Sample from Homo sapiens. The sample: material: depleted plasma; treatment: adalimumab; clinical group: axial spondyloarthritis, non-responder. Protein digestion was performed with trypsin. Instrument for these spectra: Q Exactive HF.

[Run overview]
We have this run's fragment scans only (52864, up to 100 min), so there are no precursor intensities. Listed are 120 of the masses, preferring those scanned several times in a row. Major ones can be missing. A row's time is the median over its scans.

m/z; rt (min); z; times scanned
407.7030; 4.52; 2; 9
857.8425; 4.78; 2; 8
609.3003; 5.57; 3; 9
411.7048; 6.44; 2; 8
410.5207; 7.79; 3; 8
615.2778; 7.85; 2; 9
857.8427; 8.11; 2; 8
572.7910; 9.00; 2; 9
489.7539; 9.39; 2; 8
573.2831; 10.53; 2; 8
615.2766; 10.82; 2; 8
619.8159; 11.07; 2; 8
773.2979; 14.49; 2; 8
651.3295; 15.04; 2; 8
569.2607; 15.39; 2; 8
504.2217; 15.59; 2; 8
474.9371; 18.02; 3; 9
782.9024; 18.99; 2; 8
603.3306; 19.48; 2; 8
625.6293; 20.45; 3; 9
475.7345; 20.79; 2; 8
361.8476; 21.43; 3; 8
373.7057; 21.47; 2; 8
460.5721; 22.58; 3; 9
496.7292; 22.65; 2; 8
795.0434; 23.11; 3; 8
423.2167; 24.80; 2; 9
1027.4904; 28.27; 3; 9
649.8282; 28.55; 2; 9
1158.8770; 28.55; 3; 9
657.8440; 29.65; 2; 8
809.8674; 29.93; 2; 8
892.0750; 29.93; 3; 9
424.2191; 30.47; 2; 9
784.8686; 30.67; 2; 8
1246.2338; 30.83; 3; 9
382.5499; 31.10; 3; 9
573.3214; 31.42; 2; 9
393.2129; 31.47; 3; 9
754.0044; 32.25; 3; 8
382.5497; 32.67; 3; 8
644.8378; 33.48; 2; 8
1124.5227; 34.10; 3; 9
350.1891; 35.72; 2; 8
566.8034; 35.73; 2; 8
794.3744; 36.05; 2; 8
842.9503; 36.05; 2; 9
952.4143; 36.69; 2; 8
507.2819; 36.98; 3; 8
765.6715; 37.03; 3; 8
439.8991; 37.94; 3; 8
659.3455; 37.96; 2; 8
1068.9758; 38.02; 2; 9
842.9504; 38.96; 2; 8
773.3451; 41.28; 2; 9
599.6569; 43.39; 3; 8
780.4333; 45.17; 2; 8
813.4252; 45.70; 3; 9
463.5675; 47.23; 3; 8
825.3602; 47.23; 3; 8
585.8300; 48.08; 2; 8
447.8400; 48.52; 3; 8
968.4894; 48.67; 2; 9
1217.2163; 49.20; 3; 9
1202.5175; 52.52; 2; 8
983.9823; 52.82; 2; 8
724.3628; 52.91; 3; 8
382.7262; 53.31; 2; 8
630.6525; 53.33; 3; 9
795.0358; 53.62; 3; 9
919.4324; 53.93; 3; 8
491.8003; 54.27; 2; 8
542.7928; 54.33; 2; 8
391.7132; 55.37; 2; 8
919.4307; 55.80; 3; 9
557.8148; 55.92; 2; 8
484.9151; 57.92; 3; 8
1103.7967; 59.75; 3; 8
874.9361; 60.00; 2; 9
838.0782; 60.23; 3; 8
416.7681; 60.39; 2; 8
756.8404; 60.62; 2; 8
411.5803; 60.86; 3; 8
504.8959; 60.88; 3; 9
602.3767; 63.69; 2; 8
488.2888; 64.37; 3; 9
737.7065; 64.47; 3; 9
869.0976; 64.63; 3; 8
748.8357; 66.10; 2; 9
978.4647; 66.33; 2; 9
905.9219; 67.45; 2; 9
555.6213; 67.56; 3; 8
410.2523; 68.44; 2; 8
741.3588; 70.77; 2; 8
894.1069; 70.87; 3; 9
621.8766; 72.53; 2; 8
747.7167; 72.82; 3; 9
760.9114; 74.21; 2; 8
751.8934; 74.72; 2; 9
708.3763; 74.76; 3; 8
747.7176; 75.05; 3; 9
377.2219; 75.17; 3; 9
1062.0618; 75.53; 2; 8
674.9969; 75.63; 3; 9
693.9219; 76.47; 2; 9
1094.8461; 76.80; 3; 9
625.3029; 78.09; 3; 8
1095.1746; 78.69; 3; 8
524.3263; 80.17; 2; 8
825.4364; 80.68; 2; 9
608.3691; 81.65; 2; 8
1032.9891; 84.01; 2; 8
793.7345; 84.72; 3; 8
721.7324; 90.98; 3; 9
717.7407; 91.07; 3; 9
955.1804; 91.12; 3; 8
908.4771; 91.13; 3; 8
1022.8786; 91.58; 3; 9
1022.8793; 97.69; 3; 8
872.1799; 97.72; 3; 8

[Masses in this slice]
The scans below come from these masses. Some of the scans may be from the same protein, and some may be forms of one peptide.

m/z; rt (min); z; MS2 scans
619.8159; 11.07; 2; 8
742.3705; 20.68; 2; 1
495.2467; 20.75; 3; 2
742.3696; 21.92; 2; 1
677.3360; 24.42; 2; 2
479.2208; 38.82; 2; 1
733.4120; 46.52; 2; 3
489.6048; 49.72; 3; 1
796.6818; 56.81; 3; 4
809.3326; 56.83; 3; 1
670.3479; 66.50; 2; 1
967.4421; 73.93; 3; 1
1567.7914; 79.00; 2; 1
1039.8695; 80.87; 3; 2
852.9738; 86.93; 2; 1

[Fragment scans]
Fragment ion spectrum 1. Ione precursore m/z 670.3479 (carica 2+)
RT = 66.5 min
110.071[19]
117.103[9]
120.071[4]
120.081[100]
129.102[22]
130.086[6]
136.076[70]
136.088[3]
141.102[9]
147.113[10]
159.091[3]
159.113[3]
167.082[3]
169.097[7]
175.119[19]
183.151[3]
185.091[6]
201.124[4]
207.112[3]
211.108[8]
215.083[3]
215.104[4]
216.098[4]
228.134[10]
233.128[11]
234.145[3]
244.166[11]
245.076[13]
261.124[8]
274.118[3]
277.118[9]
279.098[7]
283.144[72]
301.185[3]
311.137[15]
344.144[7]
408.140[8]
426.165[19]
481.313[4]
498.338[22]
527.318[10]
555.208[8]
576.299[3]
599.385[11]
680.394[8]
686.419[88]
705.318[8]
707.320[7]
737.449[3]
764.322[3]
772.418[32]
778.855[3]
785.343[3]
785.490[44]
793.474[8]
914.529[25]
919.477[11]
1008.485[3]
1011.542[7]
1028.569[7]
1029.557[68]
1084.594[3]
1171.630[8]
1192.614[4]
Peak assignments: immonium F (120.081) | y_6 (686.419) | a_2 (283.144) | immonium Y (136.076) | y_9 (1029.557) | y_7 (785.490) | y_8 (914.529) | y_4 (498.338) | y_1 (175.119) | b_3 (426.165) | b_2 (311.137) | internal-N(deam)Q(deam) (245.076) | y_5 (599.385) | internal-YN(deam)Q(deam) (408.140) | b_4 (555.208) | internal-YN(deam) (279.098) | internal-N(deam)Q(deam)V (344.144) | y_9-H2O (1011.542) | y_4-NH3 (481.313) | y_10 (1192.614)
Putative peptide: FYN(deam)Q(deam)VSTPLLR (confidence 99%)

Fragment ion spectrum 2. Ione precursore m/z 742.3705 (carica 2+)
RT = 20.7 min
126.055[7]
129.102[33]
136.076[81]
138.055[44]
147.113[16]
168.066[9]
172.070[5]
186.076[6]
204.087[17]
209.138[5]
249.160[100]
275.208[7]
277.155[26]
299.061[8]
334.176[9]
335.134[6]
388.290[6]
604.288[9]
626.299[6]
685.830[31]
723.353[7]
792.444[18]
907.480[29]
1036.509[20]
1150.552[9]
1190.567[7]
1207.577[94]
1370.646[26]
Peak assignments: a_2 (249.160) | y_11 (1207.577) | immonium Y (136.076) | y_1-H2O (129.102) | y_12(2+) (685.830) | y_8 (907.480) | b_2 (277.155) | y_12 (1370.646) | y_9 (1036.509) | y_7 (792.444) | y_1 (147.113) | y_11(2+) (604.288) | y_10 (1150.552) | b_3 (334.176) | y_11-NH3 (1190.567) | y_2 (275.208) | y_3 (388.290) | internal-YGN (335.134) | internal-GN (172.070)
Putative peptide: IYGNQ(deam)DTSSQ(deam)LKK (confidence 98%)

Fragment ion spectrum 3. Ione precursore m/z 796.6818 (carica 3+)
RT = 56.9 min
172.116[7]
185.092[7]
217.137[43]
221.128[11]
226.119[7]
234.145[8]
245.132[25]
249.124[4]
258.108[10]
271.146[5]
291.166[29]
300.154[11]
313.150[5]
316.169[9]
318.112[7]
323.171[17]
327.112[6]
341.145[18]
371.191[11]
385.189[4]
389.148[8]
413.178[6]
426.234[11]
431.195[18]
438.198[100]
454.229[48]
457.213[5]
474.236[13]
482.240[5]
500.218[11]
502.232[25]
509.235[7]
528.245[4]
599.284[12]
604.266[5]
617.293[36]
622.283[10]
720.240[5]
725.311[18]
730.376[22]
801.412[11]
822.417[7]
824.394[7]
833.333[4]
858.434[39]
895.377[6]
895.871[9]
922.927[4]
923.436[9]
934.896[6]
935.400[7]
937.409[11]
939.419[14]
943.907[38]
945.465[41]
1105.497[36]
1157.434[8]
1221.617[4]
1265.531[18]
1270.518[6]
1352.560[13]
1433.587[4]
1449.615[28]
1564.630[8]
Peak assignments: internal-PPQD (438.198) | y_4 (454.229) | a_2 (217.137) | y_9 (945.465) | y_8 (858.434) | y_17(2+) (943.907) | y_10 (1105.497) | y_5 (617.293) | y_3 (291.166) | y_13 (1449.615) | b_5 (502.232) | b_2 (245.132) | y_6 (730.376) | y_13(2+) (725.311) | internal-PQD (341.145) | b_4 (431.195) | y_11 (1265.531) | internal-PPQ (323.171) | b_9 (939.419) | a_5 (474.236) | y_12 (1352.560) | b_6 (599.284) | internal-LADA (371.191) | internal-LAD (300.154) | y_7 (801.412) | internal-PPQDPS (622.283) | internal-ADA (258.108) | y_16(2+) iso1 (895.871) | b_3 (316.169) | y_2 (234.145) | y_14 (1564.630) | y_17-NH3(2+) (935.400) | internal-PS (185.092) | internal-PQ (226.119) | b_8 (824.394) | y_16(2+) (895.377) | y_17-H2O(2+) (934.896)
Putative peptide: MLADAPPQDPSC(cam)C(cam)SGALYYGSK (confidence 99%)

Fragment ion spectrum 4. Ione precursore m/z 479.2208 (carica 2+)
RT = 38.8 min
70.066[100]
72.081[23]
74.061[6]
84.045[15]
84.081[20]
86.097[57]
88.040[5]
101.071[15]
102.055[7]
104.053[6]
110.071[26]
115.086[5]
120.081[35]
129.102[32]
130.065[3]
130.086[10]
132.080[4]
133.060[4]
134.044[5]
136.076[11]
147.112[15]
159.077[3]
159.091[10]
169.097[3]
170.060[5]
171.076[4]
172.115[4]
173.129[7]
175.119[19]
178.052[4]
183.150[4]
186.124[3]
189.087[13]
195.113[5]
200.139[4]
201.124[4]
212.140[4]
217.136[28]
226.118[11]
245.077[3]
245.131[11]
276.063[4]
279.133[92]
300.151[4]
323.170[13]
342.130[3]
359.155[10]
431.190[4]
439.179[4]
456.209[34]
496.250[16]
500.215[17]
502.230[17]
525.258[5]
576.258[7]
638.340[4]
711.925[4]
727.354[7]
Compared with scan 3, the neutral mass is about 1430.60 Da lighter. Recurring here: scan 3's b_2, b_4 and b_5.
Peak assignments: immonium P (70.066) | immonium L/I (86.097) | y_4 (456.209) | a_2 (217.136) | b_5 (502.230) | immonium Q-NH3 (84.045) | immonium Q (101.071) | internal-PPQ (323.170) | b_2 (245.131) | y_3 (359.155) | immonium M (104.053) | immonium D (88.040) | y_1 (134.044) | y_4-NH3 (439.179) | b_4 (431.190) | y_2-NH3 (245.077) | y_3-NH3 (342.130)
Putative peptide: MLADAPPQD (confidence 70%)

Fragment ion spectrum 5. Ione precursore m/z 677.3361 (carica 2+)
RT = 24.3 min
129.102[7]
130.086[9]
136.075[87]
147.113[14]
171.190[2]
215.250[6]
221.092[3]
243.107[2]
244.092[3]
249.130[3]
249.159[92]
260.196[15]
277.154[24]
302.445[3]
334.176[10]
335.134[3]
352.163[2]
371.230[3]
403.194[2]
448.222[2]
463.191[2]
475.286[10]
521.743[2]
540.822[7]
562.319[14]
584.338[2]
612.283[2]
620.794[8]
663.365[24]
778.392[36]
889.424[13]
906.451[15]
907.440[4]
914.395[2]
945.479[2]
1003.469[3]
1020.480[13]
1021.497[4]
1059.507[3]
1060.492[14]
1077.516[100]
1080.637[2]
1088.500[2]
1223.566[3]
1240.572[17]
Relative to scan 2, the neutral mass is about 130.07 Da lighter. The peaks in common include that scan's b_2, b_3 and y_1. Shifted by that mass, divided by the ion's charge: scan 2's y_9 to 906.451 (y_8 here), y_11 to 1077.516 (y_10 here), y_12 to 1240.572 (y_11 here), y_12(2+) to 620.794 (y_11(2+) here).
Peak assignments: y_10 (1077.516) | a_2 (249.159) | immonium Y (136.075) | y_7 (778.392) | b_2 (277.154) | y_6 (663.365) | y_11 (1240.572) | y_8 (906.451) | y_2 (260.196) | y_10-NH3 (1060.492) | y_5 (562.319) | y_1 (147.113) | y_8-NH3 (889.424) | y_4 (475.286) | b_3 (334.176) | y_1-NH3 (130.086) | y_11(2+) (620.794) | y_1-H2O (129.102) | y_10-H2O (1059.507) | internal-YGN (335.134) | internal-YG (221.092) | y_3-NH3 (371.230) | internal-QD (244.092) | y_9-NH3 (1003.469) | internal-YGNQ (463.191) | internal-NQ (243.107) | b_4 (448.222) | y_11-NH3(2+) (612.283)
Putative peptide: IYGNQDTSSQLK (confidence 99%)

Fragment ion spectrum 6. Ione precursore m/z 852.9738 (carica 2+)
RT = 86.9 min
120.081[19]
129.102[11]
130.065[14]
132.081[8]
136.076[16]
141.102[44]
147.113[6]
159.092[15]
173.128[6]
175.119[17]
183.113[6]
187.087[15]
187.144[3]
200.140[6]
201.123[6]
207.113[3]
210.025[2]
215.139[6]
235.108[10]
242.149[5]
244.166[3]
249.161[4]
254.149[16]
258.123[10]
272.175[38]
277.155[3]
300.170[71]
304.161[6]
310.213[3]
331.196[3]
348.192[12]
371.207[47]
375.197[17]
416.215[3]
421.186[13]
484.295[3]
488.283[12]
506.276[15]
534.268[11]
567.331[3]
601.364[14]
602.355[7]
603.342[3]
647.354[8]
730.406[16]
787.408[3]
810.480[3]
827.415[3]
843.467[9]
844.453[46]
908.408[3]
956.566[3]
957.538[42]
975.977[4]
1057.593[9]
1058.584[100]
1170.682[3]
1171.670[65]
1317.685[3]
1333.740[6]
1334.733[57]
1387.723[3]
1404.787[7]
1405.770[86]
Peak assignments: y_9 (1058.584) | y_12 (1405.770) | b_2 (300.170) | y_10 (1171.670) | y_11 (1334.733) | b_3 (371.207) | y_7 (844.453) | y_8 (957.538) | a_2 (272.175) | y_1 (175.119) | y_3 (375.197) | immonium Y (136.076) | y_6 (730.406) | immonium W (159.092) | a_4 (506.276) | y_5 (601.364) | internal-WAY (421.186) | y_4 (488.283) | internal-AYL (348.192) | b_4 (534.268) | internal-AY (235.108) | internal-WA (258.123) | b_5 (647.354) | y_2 (304.161) | internal-LT (215.139) | internal-YL-CO (249.161) | internal-AY-CO (207.113) | internal-YL (277.155) | internal-LT-CO (187.144)
Putative peptide: LWAYLTINQ(deam)LLAER (confidence 98%)

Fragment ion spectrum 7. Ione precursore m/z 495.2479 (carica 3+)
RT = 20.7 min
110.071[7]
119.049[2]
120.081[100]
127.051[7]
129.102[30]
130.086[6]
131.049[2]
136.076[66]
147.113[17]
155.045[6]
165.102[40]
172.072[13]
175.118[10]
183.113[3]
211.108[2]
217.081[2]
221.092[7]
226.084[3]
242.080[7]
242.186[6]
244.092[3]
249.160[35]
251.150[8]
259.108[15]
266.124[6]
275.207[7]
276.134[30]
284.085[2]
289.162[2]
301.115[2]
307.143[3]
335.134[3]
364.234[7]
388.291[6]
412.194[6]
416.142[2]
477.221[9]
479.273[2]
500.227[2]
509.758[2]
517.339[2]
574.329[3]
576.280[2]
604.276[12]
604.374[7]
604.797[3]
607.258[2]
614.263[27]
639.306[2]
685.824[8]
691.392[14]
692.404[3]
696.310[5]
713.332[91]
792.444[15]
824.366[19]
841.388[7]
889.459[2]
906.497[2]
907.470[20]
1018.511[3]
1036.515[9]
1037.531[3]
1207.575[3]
Same neutral mass as scan 2, in a different charge state and at about the same time. Recurring here: scan 2's y_1, y_2, y_3, y_7, y_8, y_9, y_11 and y_12(2+).
Peak assignments: immonium Y (136.076) | a_2 (249.160) | y_1-H2O (129.102) | y_8 (907.470) | y_1 (147.113) | y_7 (792.444) | y_6 (691.392) | y_9 (1036.515) | y_12(2+) (685.824) | y_2 (275.207) | y_1-NH3 (130.086) | y_3 (388.291) | internal-YGN (335.134) | y_9-H2O (1018.511) | y_11 (1207.575) | y_8-H2O (889.459) | internal-GNQ(deam) (301.115) | y_4 (517.339) | internal-GNQ(deam)D (416.142) | y_9-H2O(2+) (509.758)
Putative peptide: IYGNQ(deam)DTSSQ(deam)LKK (confidence 95%)

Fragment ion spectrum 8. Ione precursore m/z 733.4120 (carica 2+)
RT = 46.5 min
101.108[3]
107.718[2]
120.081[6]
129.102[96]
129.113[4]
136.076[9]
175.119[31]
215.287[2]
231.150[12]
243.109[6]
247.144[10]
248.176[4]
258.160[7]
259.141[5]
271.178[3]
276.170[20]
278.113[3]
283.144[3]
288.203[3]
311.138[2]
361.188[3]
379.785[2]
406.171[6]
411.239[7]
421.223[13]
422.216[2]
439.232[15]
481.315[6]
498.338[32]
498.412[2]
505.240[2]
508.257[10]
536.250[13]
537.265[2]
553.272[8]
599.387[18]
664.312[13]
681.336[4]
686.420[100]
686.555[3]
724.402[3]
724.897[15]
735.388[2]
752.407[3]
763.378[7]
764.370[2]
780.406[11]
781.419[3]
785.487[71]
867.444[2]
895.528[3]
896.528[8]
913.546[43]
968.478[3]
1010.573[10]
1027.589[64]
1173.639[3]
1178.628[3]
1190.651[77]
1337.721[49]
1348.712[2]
Compared with scan 1, this peptide measures about 126.13 Da heavier. Recurring here: that scan's y_1, y_4, y_5, y_6 and y_7. Moved by the same mass: that scan's b_4 to 681.336 (b_5 here).
Peak assignments: y_6 (686.420) | y_10 (1190.651) | y_7 (785.487) | y_9 (1027.589) | y_11 (1337.721) | y_8 (913.546) | y_4 (498.338) | y_1 (175.119) | b_2 (276.170) | y_5 (599.387) | p-NH3(2+) (724.897) | b_3 (439.232) | b_4-NH3 (536.250) | b_5-NH3 (664.312) | b_3-H2O (421.223) | b_6 (780.406) | immonium Y (136.076) | b_4 (553.272) | y_8-NH3 (896.528) | a_3 (411.239) | b_6-NH3 (763.378) | b_2-H2O (258.160) | immonium F (120.081) | y_4-NH3 (481.315) | internal-YNQ (406.171) | internal-NQ (243.109) | b_2-NH3 (259.141) | a_2 (248.176) | immonium R (129.113) | b_5 (681.336) | internal-FY-CO (283.144) | a_1 (101.108) | p-H2O(2+) (724.402) | a_6 (752.407) | b_8 (968.478) | b_10 (1178.628) | y_2-NH3 (271.178) | y_8-H2O (895.528) | y_2 (288.203) | internal-YN (278.113) | b_7 (867.444) | internal-FY (311.138) | internal-YNQV (505.240)
Putative peptide: KFYNQVSTPLLR (confidence 99%)

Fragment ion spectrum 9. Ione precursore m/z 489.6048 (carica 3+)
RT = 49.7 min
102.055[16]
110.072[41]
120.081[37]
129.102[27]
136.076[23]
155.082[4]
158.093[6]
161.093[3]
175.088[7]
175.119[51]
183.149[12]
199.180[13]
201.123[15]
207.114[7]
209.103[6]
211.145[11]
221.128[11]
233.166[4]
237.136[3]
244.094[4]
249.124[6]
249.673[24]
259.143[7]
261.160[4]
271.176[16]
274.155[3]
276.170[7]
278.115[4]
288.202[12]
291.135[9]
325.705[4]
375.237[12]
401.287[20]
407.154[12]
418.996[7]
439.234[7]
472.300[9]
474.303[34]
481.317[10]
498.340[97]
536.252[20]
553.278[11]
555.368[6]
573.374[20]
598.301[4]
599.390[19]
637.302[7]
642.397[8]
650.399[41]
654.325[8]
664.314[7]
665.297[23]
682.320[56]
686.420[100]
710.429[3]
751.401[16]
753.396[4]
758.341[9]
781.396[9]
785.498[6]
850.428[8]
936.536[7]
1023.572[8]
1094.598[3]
Relative to scan 8, this peptide measures about 0.98 Da heavier. The peaks in common include that scan's b_2, b_3, b_4, y_1, y_2, y_4, y_5 and y_6. Moved by the same mass: that scan's b_5 to 682.320, b_6 to 781.396.
Peak assignments: y_6 (686.420) | y_4 (498.340) | b_5 (682.320) | y_1 (175.119) | immonium F (120.081) | y_4(2+) (249.673) | b_5-NH3 (665.297) | immonium Y (136.076) | b_4-NH3 (536.252) | y_3 (401.287) | y_5 (599.390) | y_2-NH3 (271.176) | internal-PL-CO (183.149) | y_2 (288.202) | internal-YNQ(deam) (407.154) | internal-PL (211.145) | b_4 (553.278) | y_4-NH3 (481.317) | b_6 (781.396) | a_5 (654.325) | b_2 (276.170) | b_3 (439.234) | b_5-H2O (664.314) | b_2-NH3 (259.143) | y_1-NH3 (158.093) | internal-NQ(deam) (244.094) | a_6 (753.396) | internal-YN (278.115)
Putative peptide: KFYNQ(deam)VSTPLLR (confidence 98%)

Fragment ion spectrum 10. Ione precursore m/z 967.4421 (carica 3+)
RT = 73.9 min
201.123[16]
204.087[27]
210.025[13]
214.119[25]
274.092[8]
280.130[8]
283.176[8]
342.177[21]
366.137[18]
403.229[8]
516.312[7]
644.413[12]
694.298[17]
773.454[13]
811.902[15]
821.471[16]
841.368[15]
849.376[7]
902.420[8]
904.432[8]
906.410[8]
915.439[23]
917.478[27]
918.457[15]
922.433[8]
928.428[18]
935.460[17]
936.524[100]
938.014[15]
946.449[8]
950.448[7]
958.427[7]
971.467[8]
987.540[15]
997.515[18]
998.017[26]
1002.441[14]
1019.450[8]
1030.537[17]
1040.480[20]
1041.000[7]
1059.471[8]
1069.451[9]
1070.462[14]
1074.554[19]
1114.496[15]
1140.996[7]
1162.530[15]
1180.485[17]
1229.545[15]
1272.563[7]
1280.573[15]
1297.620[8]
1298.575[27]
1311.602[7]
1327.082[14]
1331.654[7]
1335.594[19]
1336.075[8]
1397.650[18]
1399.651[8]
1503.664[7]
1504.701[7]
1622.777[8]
Peak assignments: y_11 (1298.575) | b_2 (214.119) | b_3 (342.177) | y_23-NH3(2+) (1335.594) | y_12 (1397.650) | y_10-NH3 (1180.485) | y_6 (694.298) | y_7 (841.368) | b_21(2+) (1229.545) | y_9 (1069.451) | y_3 (280.130) | y_18(2+) (1019.450) | y_19-NH3(2+) (1059.471) | b_13 (1503.664) | y_20-NH3(2+) (1140.996)
Putative peptide: NVQFNYPHTSVTDVTQNNFHNYFGG (confidence 90%)

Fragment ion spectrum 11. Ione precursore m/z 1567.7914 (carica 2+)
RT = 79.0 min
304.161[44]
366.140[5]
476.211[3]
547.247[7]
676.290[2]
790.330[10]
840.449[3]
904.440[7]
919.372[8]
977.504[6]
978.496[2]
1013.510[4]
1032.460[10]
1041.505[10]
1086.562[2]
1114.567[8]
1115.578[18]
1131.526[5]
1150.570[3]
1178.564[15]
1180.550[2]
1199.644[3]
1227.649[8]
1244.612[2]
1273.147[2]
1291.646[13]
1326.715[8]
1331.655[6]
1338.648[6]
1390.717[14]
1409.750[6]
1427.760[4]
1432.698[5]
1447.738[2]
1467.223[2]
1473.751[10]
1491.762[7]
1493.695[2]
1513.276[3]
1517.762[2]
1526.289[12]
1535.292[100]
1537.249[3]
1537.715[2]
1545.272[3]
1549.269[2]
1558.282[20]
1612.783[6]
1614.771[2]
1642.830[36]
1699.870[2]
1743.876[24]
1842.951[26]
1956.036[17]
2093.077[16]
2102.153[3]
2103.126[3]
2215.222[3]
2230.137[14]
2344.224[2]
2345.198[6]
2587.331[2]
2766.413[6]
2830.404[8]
Peak assignments: p-CH4SO(2+) (1535.292) | y_2 (304.161) | y_15 (1642.830) | y_17 (1842.951) | y_16 (1743.876) | p-H2O(2+) (1558.282) | y_20(2+) (1115.578) | y_18 (1956.036) | y_19 (2093.077) | b_10 (1178.564) | y_20 (2230.137) | b_12 (1390.717) | b_11 (1291.646) | y_7 (790.330) | b_13-H2O (1473.751) | y_9 (1032.460) | b_9 (1041.505) | y_8 (919.372) | b_12-CH4SO (1326.715) | b_10-CH4SO (1114.567) | b_11-CH4SO (1227.649) | b_26 (2830.404) | b_13 (1491.762) | y_5 (547.247) | b_8 (904.440) | y_21 (2345.198) | y_12 (1331.655) | b_9-CH4SO (977.504) | y_10 (1131.526) | y_13 (1432.698) | a_9 (1013.510) | b_13-CH4SO (1427.760) | a_10 (1150.570) | b_8-CH4SO (840.449) | y_4 (476.211) | b_20 (2215.222) | b_19 (2102.153) | y_6 (676.290) | y_11 (1244.612) | y_23(2+) (1273.147) | y_26(2+) (1467.223) | b_23 (2587.331)
Putative peptide: SILQM(ox)SLDHHIVTPLTSLVIENEAGDER with an M+1 precursor (confidence 99%)

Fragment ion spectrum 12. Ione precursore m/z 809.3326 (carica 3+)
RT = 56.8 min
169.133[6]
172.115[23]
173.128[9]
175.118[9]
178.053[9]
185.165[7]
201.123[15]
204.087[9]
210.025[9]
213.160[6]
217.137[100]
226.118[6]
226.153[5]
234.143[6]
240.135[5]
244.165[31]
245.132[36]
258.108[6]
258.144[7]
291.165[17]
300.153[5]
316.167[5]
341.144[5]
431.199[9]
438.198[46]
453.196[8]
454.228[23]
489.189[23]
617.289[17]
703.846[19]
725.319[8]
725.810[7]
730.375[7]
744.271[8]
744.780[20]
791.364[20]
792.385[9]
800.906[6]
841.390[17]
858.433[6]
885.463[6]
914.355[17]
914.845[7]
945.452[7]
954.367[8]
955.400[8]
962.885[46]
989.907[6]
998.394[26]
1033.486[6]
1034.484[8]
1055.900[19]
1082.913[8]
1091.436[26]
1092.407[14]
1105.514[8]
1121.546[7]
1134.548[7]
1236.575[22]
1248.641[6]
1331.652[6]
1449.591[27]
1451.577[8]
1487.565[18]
Against scan 3, this peptide measures about 37.95 Da heavier. The peaks in common include that scan's y_4, y_5, y_6, y_8, y_9, y_10, y_13 and y_13(2+). Moved by the same mass, divided by the ion's charge: scan 3's y_16(2+) to 914.355, y_17(2+) to 962.885.
Peak assignments: a_2 (217.137) | y_17(2+) (962.885) | b_2 (245.132) | y_13 (1449.591) | y_20(2+) (1091.436) | y_18(2+) (998.394) | y_4 (454.228) | y_19(2+) (1055.900) | y_16(2+) (914.355) | y_3 (291.165) | y_5 (617.289) | b_4 (431.199) | y_13(2+) (725.319) | y_20-NH3(2+) (1082.913) | y_10 (1105.514) | y_17-NH3(2+) (954.367) | y_9 (945.452) | y_6 (730.375) | y_18-NH3(2+) (989.907) | y_2 (234.143) | y_8 (858.433) | internal-ADA (258.108) | internal-PQ (226.118) | internal-LAD (300.153) | b_3 (316.167)
Putative peptide: MLADAPPQDPSC(cam)C(cam)SGALYYGSK and a potassium ion in place of a proton (+37.956 Da), position not fixed by the fragments (confidence 90%)

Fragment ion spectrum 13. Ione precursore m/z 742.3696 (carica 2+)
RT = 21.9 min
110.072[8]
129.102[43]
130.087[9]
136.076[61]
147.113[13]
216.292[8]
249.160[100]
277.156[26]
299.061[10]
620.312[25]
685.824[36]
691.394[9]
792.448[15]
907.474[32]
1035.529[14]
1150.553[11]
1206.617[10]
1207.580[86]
The same precursor as scan 2. A modification may sit on another residue here, which would move the fragments between the two sites. Shared peaks include that scan's b_2, y_1, y_7, y_8, y_10, y_11 and y_12(2+).
Peak assignments: a_2 (249.160) | y_11 (1207.580) | immonium Y (136.076) | y_1-H2O (129.102) | y_12(2+) (685.824) | y_8 (907.474) | b_2 (277.156) | y_7 (792.448) | y_9 (1035.529) | y_1 (147.113) | y_10 (1150.553) | y_1-NH3 (130.087) | y_6 (691.394)
Putative peptide: IYGN(deam)QDTSSQ(deam)LKK (confidence 95%)

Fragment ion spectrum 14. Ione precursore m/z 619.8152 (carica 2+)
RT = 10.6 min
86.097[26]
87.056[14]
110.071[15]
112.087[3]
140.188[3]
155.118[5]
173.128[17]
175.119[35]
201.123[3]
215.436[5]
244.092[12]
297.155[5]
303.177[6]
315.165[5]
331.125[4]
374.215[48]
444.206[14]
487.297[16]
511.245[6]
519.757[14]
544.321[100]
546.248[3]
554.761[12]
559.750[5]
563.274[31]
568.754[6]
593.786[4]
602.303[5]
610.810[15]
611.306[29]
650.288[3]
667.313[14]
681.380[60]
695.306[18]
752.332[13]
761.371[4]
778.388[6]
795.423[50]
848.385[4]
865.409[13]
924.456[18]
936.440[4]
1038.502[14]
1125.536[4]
Peak assignments: y_5 (544.321) | y_6 (681.380) | y_7 (795.423) | y_3 (374.215) | y_1 (175.119) | y_10(2+) (563.274) | p-NH3(2+) (611.306) | immonium L/I (86.097) | y_8 (924.456) | b_6 (695.306) | a_2 (173.128) | y_4 (487.297) | immonium H (110.071) | p-H2O(2+) (610.810) | y_9(2+) (519.757) | immonium N (87.056) | y_9 (1038.502) | b_4 (444.206) | a_6 (667.313) | b_7 (752.332) | b_8 (865.409) | y_10-NH3(2+) (554.761) | internal-NE (244.092) | y_9-NH3(2+) (511.245) | y_7-NH3 (778.388) | y_2 (303.177) | b_3-H2O (297.155) | b_3 (315.165) | b_8-NH3 (848.385) | y_10 (1125.536) | internal-SNE (331.125) | b_9 (936.440) | immonium R-NH3 (112.087) | b_2 (201.123)
Putative peptide: LSNENHGIAQR (confidence 99%)

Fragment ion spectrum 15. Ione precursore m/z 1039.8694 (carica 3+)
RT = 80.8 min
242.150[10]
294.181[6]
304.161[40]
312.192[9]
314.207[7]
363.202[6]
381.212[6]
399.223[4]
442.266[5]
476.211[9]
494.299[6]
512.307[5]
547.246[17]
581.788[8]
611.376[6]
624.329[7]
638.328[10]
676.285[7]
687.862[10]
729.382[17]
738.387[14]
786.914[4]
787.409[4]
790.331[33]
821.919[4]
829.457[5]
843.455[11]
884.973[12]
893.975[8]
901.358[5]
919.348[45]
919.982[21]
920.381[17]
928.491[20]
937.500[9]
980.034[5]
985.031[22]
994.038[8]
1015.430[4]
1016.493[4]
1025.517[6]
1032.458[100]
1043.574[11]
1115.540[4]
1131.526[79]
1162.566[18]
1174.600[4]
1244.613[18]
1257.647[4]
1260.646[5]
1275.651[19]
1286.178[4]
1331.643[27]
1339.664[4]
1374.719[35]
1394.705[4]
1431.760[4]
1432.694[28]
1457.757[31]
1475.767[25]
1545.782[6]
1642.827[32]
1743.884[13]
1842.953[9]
Peak assignments: y_9 (1032.458) | y_10 (1131.526) | y_2 (304.161) | b_12 (1374.719) | y_7 (790.331) | y_15 (1642.827) | b_13-H2O (1457.757) | y_13 (1432.694) | y_12 (1331.643) | b_13 (1475.767) | b_18-H2O(2+) (985.031) | b_17-H2O(2+) (928.491) | b_11 (1275.651) | y_11 (1244.613) | b_10 (1162.566) | b_13-H2O(2+) (729.382) | y_5 (547.246) | b_13(2+) (738.387) | y_16 (1743.884) | b_16-H2O(2+) (884.973) | b_15(2+) (843.455) | b_19(2+) (1043.574) | b_11(2+) (638.328) | b_12(2+) (687.862) | internal-LQ (242.150) | internal-TPL (312.192) | y_17 (1842.953) | b_17(2+) (937.500) | y_4 (476.211) | b_10(2+) (581.788) | b_18(2+) (994.038) | b_16(2+) (893.975) | y_6 (676.285) | b_3 (314.207) | internal-TPL-H2O (294.181) | internal-PLTSLV (611.376) | b_9 (1025.517) | y_14 (1545.782) | y_8-H2O (901.358) | b_4 (442.266) | internal-PLTSL (512.307) | internal-PLTS (399.223) | b_14(2+) iso1 (787.409) | b_23(2+) (1286.178) | b_11-H2O (1257.647) | y_15(2+) (821.919) | y_9-NH3 (1015.430) | b_14(2+) (786.914)
Putative peptide: SILQMSLDHHIVTPLTSLVIENEAGDER (confidence 99%)

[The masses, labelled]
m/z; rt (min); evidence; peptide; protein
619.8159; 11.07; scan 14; LSNENHGIAQR; ITIH2
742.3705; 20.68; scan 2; IYGNQ(deam)DTSSQ(deam)LKK; ITIH2
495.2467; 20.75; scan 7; IYGNQ(deam)DTSSQ(deam)LKK; ITIH2
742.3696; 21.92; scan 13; IYGN(deam)QDTSSQ(deam)LKK; ITIH2
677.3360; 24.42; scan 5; IYGNQDTSSQLK; ITIH2
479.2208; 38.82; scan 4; MLADAPPQD (uncertain); ITIH2, if the peptide is right
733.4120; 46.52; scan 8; KFYNQVSTPLLR; ITIH2
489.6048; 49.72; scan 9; KFYNQ(deam)VSTPLLR; ITIH2
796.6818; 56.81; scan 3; MLADAPPQDPSC(cam)C(cam)SGALYYGSK; ITIH2
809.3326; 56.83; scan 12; MLADAPPQDPSC(cam)C(cam)SGALYYGSK + a potassium ion in place of a proton (+37.956 Da) (site open); ITIH2
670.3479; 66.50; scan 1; FYN(deam)Q(deam)VSTPLLR; ITIH2
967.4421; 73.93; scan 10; NVQFNYPHTSVTDVTQNNFHNYFGG; ITIH2
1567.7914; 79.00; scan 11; SILQM(ox)SLDHHIVTPLTSLVIENEAGDER with an M+1 precursor; ITIH2
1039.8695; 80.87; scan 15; SILQMSLDHHIVTPLTSLVIENEAGDER; ITIH2
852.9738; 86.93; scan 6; LWAYLTINQ(deam)LLAER; ITIH2

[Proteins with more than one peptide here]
- Scans 1, 2, 3, 5, 6, 7, 8, 9, 10, 11, 12, 13, 14 and 15: 9 peptides of Inter-alpha-trypsin inhibitor heavy chain H2 (ITIH2, P19823). These scans cover residues 465-524, 583-596 and 611-660 of its 946 residues. Scan 4 may belong here too.